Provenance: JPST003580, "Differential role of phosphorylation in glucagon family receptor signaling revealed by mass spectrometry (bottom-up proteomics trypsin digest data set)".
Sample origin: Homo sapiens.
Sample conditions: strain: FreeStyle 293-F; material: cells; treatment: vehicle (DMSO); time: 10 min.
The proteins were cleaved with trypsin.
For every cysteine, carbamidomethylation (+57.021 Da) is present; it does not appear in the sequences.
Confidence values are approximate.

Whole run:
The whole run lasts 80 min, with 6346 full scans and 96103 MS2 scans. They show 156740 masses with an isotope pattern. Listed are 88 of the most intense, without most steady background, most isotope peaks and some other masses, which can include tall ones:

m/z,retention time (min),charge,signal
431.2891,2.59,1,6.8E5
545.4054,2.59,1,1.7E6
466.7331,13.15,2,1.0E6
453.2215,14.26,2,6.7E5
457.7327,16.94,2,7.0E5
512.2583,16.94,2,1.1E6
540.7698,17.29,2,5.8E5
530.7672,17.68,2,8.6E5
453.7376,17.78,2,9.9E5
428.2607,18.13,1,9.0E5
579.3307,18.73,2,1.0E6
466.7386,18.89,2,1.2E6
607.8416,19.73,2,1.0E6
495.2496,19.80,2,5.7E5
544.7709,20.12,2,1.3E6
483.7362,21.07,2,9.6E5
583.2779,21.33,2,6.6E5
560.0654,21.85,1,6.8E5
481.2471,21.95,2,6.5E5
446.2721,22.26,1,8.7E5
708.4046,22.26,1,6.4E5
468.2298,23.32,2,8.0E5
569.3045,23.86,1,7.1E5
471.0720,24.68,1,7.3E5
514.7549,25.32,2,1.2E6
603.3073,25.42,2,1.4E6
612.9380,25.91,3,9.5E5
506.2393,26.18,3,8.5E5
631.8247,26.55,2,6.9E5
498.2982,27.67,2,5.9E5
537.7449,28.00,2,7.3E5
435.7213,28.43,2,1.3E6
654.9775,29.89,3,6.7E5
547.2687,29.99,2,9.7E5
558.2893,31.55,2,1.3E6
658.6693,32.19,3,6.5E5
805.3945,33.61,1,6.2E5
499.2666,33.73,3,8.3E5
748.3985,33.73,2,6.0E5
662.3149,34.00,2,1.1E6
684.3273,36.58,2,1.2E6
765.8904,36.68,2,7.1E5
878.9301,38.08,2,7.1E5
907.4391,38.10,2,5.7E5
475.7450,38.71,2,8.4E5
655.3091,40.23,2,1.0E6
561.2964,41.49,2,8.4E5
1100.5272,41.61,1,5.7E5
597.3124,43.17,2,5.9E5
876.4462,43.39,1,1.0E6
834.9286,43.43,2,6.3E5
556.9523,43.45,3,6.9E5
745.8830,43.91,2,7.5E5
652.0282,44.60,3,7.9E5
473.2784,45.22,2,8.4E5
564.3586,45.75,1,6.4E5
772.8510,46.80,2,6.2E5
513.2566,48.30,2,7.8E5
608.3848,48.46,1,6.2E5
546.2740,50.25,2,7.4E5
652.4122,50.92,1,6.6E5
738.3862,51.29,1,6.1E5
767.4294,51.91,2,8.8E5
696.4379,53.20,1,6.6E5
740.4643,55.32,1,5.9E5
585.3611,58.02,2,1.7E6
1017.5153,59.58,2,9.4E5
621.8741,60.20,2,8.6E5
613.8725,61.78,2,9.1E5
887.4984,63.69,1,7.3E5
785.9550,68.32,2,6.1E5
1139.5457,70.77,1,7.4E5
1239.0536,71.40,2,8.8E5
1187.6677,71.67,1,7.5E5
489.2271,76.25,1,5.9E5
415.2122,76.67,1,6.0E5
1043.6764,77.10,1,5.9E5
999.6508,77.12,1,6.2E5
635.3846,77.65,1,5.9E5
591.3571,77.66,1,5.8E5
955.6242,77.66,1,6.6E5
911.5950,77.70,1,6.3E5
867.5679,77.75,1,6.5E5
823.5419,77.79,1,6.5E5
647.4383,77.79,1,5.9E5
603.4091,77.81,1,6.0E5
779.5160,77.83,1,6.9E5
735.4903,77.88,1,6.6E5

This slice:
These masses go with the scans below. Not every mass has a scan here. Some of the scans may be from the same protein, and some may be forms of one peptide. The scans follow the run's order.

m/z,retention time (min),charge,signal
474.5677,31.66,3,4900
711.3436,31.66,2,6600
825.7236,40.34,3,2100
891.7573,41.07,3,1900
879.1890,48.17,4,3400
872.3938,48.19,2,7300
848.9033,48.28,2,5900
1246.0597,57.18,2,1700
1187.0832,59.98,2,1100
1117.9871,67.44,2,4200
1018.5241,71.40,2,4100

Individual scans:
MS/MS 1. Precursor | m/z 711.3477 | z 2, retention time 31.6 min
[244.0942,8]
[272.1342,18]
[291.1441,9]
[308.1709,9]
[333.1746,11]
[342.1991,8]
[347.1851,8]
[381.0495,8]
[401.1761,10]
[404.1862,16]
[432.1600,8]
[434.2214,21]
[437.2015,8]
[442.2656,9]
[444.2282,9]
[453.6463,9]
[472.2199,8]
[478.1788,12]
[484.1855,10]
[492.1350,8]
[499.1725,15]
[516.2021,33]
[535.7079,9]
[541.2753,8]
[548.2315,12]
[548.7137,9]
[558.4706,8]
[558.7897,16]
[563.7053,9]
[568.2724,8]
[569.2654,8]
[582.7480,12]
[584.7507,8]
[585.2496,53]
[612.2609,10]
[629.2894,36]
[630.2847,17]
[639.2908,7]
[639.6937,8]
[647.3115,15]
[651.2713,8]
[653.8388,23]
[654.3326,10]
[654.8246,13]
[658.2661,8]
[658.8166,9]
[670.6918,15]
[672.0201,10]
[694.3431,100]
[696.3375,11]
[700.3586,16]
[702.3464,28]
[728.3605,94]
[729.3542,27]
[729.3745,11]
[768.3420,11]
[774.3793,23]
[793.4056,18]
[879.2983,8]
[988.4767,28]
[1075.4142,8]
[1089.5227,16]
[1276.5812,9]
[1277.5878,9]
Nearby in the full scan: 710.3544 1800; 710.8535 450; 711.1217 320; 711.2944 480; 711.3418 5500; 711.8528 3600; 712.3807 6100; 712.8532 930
Peptide: DREDLVPYTGEK [99%]
Annotated peaks: 272.13 [b2]; 333.17 [y3]; 401.18 [b3]; 434.22 [y4]; 499.17 [b4-17]; 516.20 [b4]; 548.23 [PYTGE internal]; 612.26 [b5-17]; 629.29 [b5]; 653.84 [y11(2+)]; 694.34 [y6]; 700.36 [a6]; 702.35 [precursor-18(2+)]; 728.36 [b6]; 793.41 [y7]; 988.48 [b8]; 1089.52 [b9]

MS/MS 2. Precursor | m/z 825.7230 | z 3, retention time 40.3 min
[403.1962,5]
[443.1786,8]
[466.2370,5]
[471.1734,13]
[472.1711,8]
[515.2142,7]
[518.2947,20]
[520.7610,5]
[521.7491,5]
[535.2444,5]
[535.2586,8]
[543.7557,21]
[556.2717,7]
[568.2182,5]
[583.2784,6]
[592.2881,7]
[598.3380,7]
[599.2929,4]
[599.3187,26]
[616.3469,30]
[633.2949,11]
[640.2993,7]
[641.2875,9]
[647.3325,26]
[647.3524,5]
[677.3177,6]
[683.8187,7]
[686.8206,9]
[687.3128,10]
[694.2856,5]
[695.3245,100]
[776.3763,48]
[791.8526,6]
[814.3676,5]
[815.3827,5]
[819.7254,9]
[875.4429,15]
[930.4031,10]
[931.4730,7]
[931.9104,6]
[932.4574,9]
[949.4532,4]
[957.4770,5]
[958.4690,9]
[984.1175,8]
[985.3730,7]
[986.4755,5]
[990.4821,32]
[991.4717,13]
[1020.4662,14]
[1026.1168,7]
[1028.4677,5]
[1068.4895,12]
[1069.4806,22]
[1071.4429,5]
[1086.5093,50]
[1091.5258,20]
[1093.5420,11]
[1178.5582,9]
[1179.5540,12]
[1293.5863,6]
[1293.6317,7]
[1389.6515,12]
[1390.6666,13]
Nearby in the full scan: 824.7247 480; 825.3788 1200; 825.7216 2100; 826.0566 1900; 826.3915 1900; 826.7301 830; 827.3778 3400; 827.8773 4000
Peptide: QYKPVPDEEPNSTDVEETLER [99%]
Annotated peaks: 403.20 [b3-17]; 471.17 [PDEE internal]; 518.29 [y4]; 535.24 [b9-17(2+)]; 543.76 [b9(2+)]; 583.28 [b10-18(2+)]; 592.29 [b10(2+)]; 598.34 [b5-18]; 599.32 [b5-17]; 616.35 [b5]; 640.30 [b11-18(2+)]; 647.33 [y5]; 683.82 [b12-18(2+)]; 686.82 [y12-17(2+)]; 695.32 [y12(2+)]; 776.38 [y6]; 791.85 [b14-18(2+)]; 819.73 [precursor-18(3+)]; 875.44 [y7]; 930.40 [y16(2+)]; 957.48 [b8]; 990.48 [y8]; 1028.47 [y18(2+)]; 1068.49 [b9-18]; 1069.48 [b9-17]; 1086.51 [b9]; 1091.53 [y9]; 1178.56 [y10]; 1179.55 [y10 13C]; 1389.65 [y12]; 1390.67 [y12 13C]

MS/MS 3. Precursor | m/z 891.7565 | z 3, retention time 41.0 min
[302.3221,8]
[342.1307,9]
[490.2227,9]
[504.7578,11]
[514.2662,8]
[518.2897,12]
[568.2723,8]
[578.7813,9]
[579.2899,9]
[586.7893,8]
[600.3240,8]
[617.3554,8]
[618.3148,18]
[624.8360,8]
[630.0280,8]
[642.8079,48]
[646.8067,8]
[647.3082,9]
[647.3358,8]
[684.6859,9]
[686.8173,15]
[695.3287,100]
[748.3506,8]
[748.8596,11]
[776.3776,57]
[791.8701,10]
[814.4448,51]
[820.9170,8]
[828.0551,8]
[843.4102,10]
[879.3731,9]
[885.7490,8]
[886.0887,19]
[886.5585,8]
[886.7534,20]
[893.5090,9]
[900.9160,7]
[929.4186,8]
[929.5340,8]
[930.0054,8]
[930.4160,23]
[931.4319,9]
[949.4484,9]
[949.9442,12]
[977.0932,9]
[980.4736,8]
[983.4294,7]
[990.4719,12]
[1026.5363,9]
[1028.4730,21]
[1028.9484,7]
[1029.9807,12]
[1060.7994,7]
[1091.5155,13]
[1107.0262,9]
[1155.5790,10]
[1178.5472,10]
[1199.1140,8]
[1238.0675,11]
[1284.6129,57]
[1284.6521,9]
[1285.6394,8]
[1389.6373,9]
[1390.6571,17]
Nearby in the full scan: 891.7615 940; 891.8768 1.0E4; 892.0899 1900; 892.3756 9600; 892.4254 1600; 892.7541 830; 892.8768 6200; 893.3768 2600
Relative to scan 2, this peptide measures about 198.10 Da heavier. Shared peaks include that scan's y6, y8, y9, y10, y12, y12(2+), y16(2+) and y18(2+). Shifted by that mass, divided by the ion's charge: scan 2's b5 to 814.44 (b7 here), b8 to 1155.58 (b10 here), b9 to 1284.61 (b11 here), b9(2+) to 642.81 (b11(2+) here).
Peptide: PTQYKPVPDEEPNSTDVEETLER [99%]
Annotated peaks: 342.13 [PDE internal]; 490.22 [b4]; 504.76 [b9-18(2+)]; 518.29 [y4]; 600.32 [b5-18]; 618.31 [b5]; 642.81 [b11(2+)]; 646.81 [y11(2+)]; 647.31 [y11(2+) 13C]; 647.34 [y5]; 686.82 [y12-17(2+)]; 695.33 [y12(2+)]; 748.35 [b13(2+)]; 776.38 [y6]; 791.87 [b14(2+)]; 814.44 [b7]; 885.75 [precursor-18(3+)]; 886.09 [precursor-17(3+)]; 930.42 [y16(2+)]; 949.45 [b17(2+)]; 949.94 [b17(2+) 13C]; 990.47 [y8]; 1026.54 [b9]; 1028.47 [y18(2+)]; 1091.52 [y9]; 1155.58 [b10]; 1178.55 [y10]; 1238.07 [y21(2+)]; 1284.61 [b11]; 1389.64 [y12]

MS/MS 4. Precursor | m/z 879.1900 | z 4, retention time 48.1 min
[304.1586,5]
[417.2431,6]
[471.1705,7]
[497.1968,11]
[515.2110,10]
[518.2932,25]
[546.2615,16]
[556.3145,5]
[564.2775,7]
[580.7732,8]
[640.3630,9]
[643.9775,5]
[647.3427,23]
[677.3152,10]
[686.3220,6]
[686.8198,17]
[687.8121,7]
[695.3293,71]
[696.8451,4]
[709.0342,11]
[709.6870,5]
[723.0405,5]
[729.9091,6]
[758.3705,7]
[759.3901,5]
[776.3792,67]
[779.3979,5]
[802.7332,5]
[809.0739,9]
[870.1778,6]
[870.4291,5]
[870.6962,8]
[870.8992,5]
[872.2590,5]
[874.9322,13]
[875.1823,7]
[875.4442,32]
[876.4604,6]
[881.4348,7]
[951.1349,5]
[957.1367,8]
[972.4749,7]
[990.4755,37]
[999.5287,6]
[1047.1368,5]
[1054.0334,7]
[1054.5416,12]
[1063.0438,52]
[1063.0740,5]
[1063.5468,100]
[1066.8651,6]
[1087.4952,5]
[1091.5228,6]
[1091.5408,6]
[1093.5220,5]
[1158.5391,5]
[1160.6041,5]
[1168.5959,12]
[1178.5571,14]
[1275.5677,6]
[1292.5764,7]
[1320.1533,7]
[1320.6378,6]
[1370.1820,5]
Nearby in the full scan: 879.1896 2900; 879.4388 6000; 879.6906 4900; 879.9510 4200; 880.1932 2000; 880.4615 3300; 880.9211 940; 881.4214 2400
Against scan 3, the neutral mass is about 840.48 Da heavier. Recurring here: that scan's y4, y5, y6, y8, y9, y10 and y12(2+). Moved by the same mass, divided by the ion's charge: that scan's b11(2+) to 1063.04 (b19(2+) here), b13(2+) to 1168.60 (b21(2+) here).
Peptide: EGLNSVIKPTQYKPVPDEEPNSTDVEETLER [90%]
Annotated peaks: 304.16 [y2]; 417.24 [y3]; 471.17 [PDEE internal]; 515.21 [PNSTD internal]; 518.29 [y4]; 546.26 [y9(2+)]; 580.77 [y10-18(2+)]; 647.34 [y5]; 686.32 [y12-18(2+)]; 686.82 [y12-17(2+)]; 695.33 [y12(2+)]; 709.03 [b19(3+)]; 729.91 [b13(2+)]; 758.37 [y6-18]; 776.38 [y6]; 779.40 [b21(3+)]; 874.93 [precursor-17(4+)]; 875.18 [precursor-17(4+) 13C]; 875.44 [y7]; 972.47 [y8-18]; 990.48 [y8]; 1054.03 [b19-18(2+)]; 1054.54 [b19-17(2+)]; 1063.04 [b19(2+)]; 1063.55 [b19(2+) 13C]; 1091.52 [y9]; 1168.60 [b21(2+)]; 1178.56 [y10]; 1275.57 [y11-17]; 1320.15 [b24(2+)]

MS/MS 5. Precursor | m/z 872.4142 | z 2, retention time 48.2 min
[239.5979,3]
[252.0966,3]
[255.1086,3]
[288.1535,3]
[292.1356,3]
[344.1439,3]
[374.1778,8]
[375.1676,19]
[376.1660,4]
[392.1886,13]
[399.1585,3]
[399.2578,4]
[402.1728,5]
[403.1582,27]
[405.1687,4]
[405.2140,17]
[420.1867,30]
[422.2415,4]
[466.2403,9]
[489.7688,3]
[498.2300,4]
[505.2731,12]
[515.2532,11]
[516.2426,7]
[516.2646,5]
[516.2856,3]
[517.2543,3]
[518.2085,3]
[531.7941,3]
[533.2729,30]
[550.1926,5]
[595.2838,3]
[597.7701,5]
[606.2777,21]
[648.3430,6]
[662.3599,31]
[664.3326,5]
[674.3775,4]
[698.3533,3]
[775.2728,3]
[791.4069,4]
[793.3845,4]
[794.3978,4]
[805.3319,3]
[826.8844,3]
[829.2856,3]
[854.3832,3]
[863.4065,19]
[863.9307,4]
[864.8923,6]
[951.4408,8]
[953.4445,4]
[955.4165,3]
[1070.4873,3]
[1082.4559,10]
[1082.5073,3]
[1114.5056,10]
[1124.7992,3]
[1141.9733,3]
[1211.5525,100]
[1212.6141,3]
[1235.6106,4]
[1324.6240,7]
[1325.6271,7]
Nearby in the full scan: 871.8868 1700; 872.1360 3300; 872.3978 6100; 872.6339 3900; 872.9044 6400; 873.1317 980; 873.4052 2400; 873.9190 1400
Peptide: QSGFLPYCEPVYQR [99%]
Annotated peaks: 255.11 [b3-18]; 402.17 [b4-18]; 403.16 [b4-17]; 405.21 [SGFL internal]; 420.19 [b4]; 466.24 [y3]; 505.27 [a5]; 515.25 [b5-18]; 516.24 [b5-17]; 533.27 [b5]; 550.19 [PYCE internal]; 597.77 [y9-17(2+)]; 606.28 [y9(2+)]; 662.36 [y5]; 791.41 [y6]; 793.38 [b7]; 863.41 [precursor-18(2+)]; 951.44 [y7]; 1082.46 [b9]; 1114.51 [y8]; 1211.55 [y9]; 1324.62 [y10]; 1325.63 [y10 13C]

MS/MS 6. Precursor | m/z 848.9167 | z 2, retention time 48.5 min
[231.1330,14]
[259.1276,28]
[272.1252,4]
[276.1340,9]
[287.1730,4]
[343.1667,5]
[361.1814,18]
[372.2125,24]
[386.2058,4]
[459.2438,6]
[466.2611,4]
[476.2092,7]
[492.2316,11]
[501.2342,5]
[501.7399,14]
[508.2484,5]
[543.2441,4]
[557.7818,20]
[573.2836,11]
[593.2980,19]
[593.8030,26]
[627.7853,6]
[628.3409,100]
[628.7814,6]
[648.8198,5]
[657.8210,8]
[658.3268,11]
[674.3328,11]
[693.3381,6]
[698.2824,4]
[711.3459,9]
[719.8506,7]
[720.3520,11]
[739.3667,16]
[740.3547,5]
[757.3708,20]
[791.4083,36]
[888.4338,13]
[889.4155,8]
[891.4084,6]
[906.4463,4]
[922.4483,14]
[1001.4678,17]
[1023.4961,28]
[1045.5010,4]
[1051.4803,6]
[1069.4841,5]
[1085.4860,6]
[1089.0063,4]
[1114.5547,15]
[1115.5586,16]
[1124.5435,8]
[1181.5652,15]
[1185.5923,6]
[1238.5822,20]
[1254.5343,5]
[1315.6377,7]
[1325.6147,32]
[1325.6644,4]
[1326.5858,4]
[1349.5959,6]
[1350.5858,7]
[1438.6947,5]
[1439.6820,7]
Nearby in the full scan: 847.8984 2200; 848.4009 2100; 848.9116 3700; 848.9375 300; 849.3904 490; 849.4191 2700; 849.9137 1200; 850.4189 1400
Peptide: AIMRTM[Oxidation]WFAGGFHR [55%] / AIM[Oxidation]RTMWFAGGFHR [35%]
Positional isomers that this scan does not fully resolve.
Annotated peaks under the best match: 459.24 [y3]; 573.28 [y5]; 693.34 [b12(2+)]; 720.35 [b6]; 791.41 [y7]; 888.43 [b7-18]; 889.42 [b7-17]; 906.45 [b7]; 1124.54 [b9]; 1181.57 [b10]; 1238.58 [b11]

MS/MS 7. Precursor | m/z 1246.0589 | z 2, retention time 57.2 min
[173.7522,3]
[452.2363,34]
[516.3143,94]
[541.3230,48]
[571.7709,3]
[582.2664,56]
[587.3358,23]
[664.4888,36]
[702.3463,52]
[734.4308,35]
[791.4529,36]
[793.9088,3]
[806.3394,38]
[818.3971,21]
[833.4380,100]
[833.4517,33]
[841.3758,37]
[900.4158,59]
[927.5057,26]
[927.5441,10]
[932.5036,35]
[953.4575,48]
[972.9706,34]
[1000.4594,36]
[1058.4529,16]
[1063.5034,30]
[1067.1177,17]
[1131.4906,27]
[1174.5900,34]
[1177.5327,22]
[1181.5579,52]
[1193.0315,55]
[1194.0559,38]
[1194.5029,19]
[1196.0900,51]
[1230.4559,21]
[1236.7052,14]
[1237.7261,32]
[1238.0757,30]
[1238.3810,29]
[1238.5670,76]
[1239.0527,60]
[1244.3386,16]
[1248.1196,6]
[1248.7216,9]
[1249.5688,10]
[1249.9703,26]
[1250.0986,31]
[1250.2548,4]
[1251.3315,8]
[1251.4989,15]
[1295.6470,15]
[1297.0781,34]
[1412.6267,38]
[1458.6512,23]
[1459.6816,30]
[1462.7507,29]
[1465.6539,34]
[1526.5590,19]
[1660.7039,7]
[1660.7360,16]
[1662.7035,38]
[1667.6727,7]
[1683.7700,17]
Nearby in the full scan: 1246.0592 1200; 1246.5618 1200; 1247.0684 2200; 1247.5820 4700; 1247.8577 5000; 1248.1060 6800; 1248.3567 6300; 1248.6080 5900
Peptide: LCSLLDSEDYNTCEGAFGALQK [90%]
Annotated peaks: 516.31 [y5]; 702.35 [b6]; 734.43 [y7]; 791.45 [y8]; 900.42 [b8-18]; 1063.50 [y10-17]; 1181.56 [y11]; 1458.65 [y13]

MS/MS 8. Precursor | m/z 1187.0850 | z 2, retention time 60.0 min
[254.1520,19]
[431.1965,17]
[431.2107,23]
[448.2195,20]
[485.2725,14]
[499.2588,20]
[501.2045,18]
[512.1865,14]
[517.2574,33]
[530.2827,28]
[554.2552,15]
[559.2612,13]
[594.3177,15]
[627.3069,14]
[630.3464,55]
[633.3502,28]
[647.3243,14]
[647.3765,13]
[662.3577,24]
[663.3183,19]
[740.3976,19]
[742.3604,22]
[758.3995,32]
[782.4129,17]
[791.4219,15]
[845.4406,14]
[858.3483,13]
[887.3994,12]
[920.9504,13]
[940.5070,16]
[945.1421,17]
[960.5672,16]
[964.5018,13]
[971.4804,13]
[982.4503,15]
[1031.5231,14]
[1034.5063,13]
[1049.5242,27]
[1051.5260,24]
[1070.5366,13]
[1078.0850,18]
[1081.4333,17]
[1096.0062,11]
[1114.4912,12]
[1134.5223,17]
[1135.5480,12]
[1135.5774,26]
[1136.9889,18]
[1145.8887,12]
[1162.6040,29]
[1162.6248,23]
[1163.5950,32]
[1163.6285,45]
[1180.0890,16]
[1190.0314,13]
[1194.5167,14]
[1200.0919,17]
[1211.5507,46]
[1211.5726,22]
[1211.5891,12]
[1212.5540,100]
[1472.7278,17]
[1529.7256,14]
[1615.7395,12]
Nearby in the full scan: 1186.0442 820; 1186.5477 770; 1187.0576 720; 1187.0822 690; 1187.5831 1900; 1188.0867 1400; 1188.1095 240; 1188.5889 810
Relative to scan 5, the neutral mass is about 629.34 Da heavier. Recurring here: scan 5's y5, y8 and y9. Moved by the same mass: scan 5's b4 to 1049.52 (b11 here), b5 to 1162.60 (b12 here).
Peptide: SSVATALQSGFLPYCEPVYQR [80%]
Annotated peaks: 499.26 [b6-18]; 517.26 [b6]; 630.35 [b7]; 662.36 [y5]; 740.40 [b8-18]; 758.40 [b8]; 845.44 [b9]; 1031.52 [b11-18]; 1049.52 [b11]; 1114.49 [y8]; 1162.60 [b12]; 1194.52 [y9-17]; 1211.55 [y9]; 1615.74 [y13]

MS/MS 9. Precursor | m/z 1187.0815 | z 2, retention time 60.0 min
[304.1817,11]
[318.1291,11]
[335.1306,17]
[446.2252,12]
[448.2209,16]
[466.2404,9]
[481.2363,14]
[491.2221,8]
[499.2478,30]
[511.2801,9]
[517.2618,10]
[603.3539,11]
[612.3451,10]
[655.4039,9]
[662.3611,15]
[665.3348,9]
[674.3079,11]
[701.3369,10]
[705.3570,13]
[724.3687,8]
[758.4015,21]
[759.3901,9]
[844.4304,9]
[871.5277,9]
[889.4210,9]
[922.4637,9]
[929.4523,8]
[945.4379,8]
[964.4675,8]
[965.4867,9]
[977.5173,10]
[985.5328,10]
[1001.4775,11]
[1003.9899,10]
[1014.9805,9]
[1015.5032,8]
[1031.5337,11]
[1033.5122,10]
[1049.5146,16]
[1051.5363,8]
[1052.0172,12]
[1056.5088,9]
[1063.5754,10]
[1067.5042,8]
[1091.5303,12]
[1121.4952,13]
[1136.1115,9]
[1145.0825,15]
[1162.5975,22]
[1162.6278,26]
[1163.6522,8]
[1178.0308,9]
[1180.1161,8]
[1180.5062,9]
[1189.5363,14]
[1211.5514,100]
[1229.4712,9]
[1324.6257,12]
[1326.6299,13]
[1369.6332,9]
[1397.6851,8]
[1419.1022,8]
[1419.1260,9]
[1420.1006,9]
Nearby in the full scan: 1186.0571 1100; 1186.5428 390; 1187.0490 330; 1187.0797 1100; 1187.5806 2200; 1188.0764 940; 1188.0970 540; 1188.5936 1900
Relative to scan 5, the neutral mass is about 629.33 Da heavier. Shared peaks include scan 5's y3, y5, y9 and y10. Shifted by that mass: scan 5's b4 to 1049.51 (b11 here), b5 to 1162.60 (b12 here).
Peptide: SSVATALQSGFLPYCEPVYQR [90%]
Annotated peaks: 446.23 [b5]; 466.24 [y3]; 499.25 [b6-18]; 517.26 [b6]; 612.35 [b7-18]; 662.36 [y5]; 758.40 [b8]; 964.47 [y16(2+)]; 1014.98 [y17(2+)]; 1031.53 [b11-18]; 1049.51 [b11]; 1091.53 [y19-17(2+)]; 1162.60 [b12]; 1211.55 [y9]; 1324.63 [y10]

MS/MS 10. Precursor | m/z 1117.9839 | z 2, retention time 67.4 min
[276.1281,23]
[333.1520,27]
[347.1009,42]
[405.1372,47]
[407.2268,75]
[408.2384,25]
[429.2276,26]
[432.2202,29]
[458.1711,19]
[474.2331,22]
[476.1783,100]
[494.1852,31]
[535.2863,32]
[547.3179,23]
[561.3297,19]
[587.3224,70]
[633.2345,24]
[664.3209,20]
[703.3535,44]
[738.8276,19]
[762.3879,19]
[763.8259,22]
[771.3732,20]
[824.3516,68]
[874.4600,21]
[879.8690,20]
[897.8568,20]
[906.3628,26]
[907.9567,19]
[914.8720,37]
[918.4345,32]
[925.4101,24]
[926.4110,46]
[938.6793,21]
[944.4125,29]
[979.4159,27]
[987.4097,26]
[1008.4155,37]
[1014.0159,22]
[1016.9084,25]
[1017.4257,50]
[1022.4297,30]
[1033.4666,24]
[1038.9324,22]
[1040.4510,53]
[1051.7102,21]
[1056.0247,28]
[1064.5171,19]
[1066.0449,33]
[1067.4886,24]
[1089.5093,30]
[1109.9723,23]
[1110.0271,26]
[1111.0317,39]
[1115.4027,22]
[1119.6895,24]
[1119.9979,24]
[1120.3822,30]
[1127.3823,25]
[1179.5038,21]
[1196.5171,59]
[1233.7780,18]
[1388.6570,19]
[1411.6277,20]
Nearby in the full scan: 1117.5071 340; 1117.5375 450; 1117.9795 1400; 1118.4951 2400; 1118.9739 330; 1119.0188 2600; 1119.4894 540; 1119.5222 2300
Peptide: LCSLLDSEDYNTCEGAFGAL [99%]
Annotated peaks: 347.10 [CEG internal]; 407.23 [y4]; 474.23 [b4]; 494.19 [DYNT internal]; 535.29 [y6]; 587.32 [b5]; 664.32 [y7]; 771.37 [b7-18]; 824.35 [y8]; 918.43 [b8]; 925.41 [y9]; 1022.43 [y10-17]; 1033.47 [b9]; 1196.52 [b10]; 1411.63 [b12]

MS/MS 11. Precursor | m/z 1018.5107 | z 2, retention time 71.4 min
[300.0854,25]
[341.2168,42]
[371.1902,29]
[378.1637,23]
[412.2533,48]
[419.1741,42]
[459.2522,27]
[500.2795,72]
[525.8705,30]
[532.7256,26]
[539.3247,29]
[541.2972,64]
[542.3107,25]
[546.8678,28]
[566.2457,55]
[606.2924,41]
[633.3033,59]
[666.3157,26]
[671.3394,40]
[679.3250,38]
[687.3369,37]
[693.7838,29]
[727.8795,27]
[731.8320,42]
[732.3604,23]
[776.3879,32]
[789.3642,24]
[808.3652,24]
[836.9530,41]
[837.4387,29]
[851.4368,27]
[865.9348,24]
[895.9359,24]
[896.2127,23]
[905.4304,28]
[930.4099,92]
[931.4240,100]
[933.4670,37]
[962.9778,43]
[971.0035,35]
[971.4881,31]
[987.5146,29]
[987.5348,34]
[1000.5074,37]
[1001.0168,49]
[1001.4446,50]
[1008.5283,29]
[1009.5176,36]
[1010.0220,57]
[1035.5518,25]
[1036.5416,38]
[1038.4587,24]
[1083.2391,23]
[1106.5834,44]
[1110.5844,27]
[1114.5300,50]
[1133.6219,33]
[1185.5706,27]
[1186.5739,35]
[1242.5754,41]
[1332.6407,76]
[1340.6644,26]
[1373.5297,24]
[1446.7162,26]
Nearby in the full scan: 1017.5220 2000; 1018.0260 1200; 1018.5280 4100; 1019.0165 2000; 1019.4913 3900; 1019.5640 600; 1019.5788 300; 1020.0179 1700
Peptide: SFIENLFALAGDEEPEVR [90%]
Annotated peaks: 500.28 [y4]; 687.34 [b6-17]; 851.44 [b7]; 905.43 [b8-17]; 930.41 [y8]; 1001.44 [y9]; 1035.55 [b9]; 1106.58 [b10]; 1114.53 [y10]; 1185.57 [y11]; 1186.57 [y11 13C]; 1332.64 [y12]

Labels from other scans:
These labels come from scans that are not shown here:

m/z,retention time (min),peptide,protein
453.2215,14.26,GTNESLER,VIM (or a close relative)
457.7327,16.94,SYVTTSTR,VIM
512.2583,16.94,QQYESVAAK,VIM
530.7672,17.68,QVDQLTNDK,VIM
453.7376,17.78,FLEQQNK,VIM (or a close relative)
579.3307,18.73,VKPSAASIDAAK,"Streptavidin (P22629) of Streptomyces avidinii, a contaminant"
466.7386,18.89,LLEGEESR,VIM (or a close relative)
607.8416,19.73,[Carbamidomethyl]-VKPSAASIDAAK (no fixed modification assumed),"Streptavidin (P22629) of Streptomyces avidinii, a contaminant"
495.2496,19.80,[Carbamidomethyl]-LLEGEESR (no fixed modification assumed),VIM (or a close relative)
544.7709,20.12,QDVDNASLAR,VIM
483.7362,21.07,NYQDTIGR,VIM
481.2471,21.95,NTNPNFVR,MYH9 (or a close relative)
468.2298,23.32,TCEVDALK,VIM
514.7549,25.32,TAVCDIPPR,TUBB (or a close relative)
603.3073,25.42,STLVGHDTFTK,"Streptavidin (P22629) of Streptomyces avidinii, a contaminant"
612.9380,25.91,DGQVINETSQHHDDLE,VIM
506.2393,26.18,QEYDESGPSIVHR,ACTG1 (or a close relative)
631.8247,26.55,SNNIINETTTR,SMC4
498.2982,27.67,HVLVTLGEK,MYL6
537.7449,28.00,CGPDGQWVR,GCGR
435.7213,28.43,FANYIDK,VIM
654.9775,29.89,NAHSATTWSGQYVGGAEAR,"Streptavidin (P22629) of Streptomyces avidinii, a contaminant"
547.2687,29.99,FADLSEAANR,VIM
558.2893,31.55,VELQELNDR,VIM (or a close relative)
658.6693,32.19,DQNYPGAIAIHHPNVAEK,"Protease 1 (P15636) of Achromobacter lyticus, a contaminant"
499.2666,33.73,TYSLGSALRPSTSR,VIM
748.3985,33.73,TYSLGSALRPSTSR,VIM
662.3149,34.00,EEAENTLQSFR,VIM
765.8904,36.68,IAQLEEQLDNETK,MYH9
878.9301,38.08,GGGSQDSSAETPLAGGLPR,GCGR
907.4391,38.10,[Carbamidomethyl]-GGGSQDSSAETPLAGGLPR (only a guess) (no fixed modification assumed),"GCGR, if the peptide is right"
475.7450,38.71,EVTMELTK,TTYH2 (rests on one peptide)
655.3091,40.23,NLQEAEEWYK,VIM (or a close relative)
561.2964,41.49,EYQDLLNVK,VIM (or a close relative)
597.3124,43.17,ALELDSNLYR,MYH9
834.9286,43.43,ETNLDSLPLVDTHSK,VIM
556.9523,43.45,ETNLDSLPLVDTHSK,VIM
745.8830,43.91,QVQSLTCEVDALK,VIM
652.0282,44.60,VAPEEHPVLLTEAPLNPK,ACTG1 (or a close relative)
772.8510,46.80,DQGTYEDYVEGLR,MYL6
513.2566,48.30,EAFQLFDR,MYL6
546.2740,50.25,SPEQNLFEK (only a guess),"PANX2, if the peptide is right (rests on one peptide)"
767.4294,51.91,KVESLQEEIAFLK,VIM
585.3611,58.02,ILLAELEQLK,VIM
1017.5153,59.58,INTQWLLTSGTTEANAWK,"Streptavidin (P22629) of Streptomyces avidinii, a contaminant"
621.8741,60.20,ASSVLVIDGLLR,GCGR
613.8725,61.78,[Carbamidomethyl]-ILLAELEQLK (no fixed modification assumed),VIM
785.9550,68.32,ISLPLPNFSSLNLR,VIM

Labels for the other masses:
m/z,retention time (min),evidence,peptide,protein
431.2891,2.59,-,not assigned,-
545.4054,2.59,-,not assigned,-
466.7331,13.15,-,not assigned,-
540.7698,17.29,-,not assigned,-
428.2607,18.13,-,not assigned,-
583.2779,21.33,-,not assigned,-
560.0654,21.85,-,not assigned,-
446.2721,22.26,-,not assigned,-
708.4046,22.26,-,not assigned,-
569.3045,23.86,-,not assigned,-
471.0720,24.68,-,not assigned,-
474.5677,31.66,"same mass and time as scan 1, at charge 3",DREDLVPYTGEK,TMOD1
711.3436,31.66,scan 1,DREDLVPYTGEK,TMOD1
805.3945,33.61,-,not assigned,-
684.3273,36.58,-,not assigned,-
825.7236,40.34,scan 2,QYKPVPDEEPNSTDVEETLER,TMOD1
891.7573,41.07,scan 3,PTQYKPVPDEEPNSTDVEETLER,TMOD1
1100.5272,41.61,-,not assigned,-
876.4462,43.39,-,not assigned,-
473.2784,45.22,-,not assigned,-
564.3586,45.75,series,"likely an ethoxylated polymer, one of a series with steps of C2H4O",-
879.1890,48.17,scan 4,EGLNSVIKPTQYKPVPDEEPNSTDVEETLER,TMOD1
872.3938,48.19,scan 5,QSGFLPYCEPVYQR,TNPO1 (or a close relative)
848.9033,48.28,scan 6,AIMRTM[Oxidation]WFAGGFHR (site uncertain),LPCAT1
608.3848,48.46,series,"likely an ethoxylated polymer, one of a series with steps of C2H4O",-
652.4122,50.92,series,"likely an ethoxylated polymer, one of a series with steps of C2H4O",-
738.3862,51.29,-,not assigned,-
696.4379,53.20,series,"likely an ethoxylated polymer, one of a series with steps of C2H4O",-
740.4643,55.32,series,"likely an ethoxylated polymer, one of a series with steps of C2H4O",-
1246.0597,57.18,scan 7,LCSLLDSEDYNTCEGAFGALQK,TNPO1
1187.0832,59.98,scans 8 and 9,SSVATALQSGFLPYCEPVYQR,TNPO1 (or a close relative)
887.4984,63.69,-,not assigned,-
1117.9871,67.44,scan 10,LCSLLDSEDYNTCEGAFGAL,TNPO1
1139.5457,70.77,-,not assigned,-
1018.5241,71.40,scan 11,SFIENLFALAGDEEPEVR,TNPO1
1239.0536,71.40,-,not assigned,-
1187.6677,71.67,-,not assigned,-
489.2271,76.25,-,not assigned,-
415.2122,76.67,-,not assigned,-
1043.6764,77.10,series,"likely an ethoxylated polymer, one of a series with steps of C2H4O",-
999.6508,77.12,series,"likely an ethoxylated polymer, one of a series with steps of C2H4O",-
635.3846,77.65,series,"likely an ethoxylated polymer, one of a series with steps of C2H4O",-
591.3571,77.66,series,"likely an ethoxylated polymer, one of a series with steps of C2H4O",-
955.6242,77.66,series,"likely an ethoxylated polymer, one of a series with steps of C2H4O",-
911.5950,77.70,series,"likely an ethoxylated polymer, one of a series with steps of C2H4O",-
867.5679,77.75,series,"likely an ethoxylated polymer, one of a series with steps of C2H4O",-
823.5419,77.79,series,"likely an ethoxylated polymer, one of a series with steps of C2H4O",-
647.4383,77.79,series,"likely an ethoxylated polymer, one of a series with steps of C2H4O",-
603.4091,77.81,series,"likely an ethoxylated polymer, one of a series with steps of C2H4O",-
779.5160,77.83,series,"likely an ethoxylated polymer, one of a series with steps of C2H4O",-
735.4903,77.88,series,"likely an ethoxylated polymer, one of a series with steps of C2H4O",-

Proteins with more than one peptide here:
- Scans 1, 2, 3 and 4: 4 peptides of Tropomodulin-1 (TMOD1, P28289). These scans cover residues 80-91 and 159-189 of its 359 residues.
- Scans 5, 7, 9, 10 and 11: 5 peptides of Transportin-1 (TNPO1, Q92973). These scans cover residues 141-162, 223-240 and 599-619 of its 898 residues. 2 of the peptides could also come from a close relative. Scan 8 may belong here too.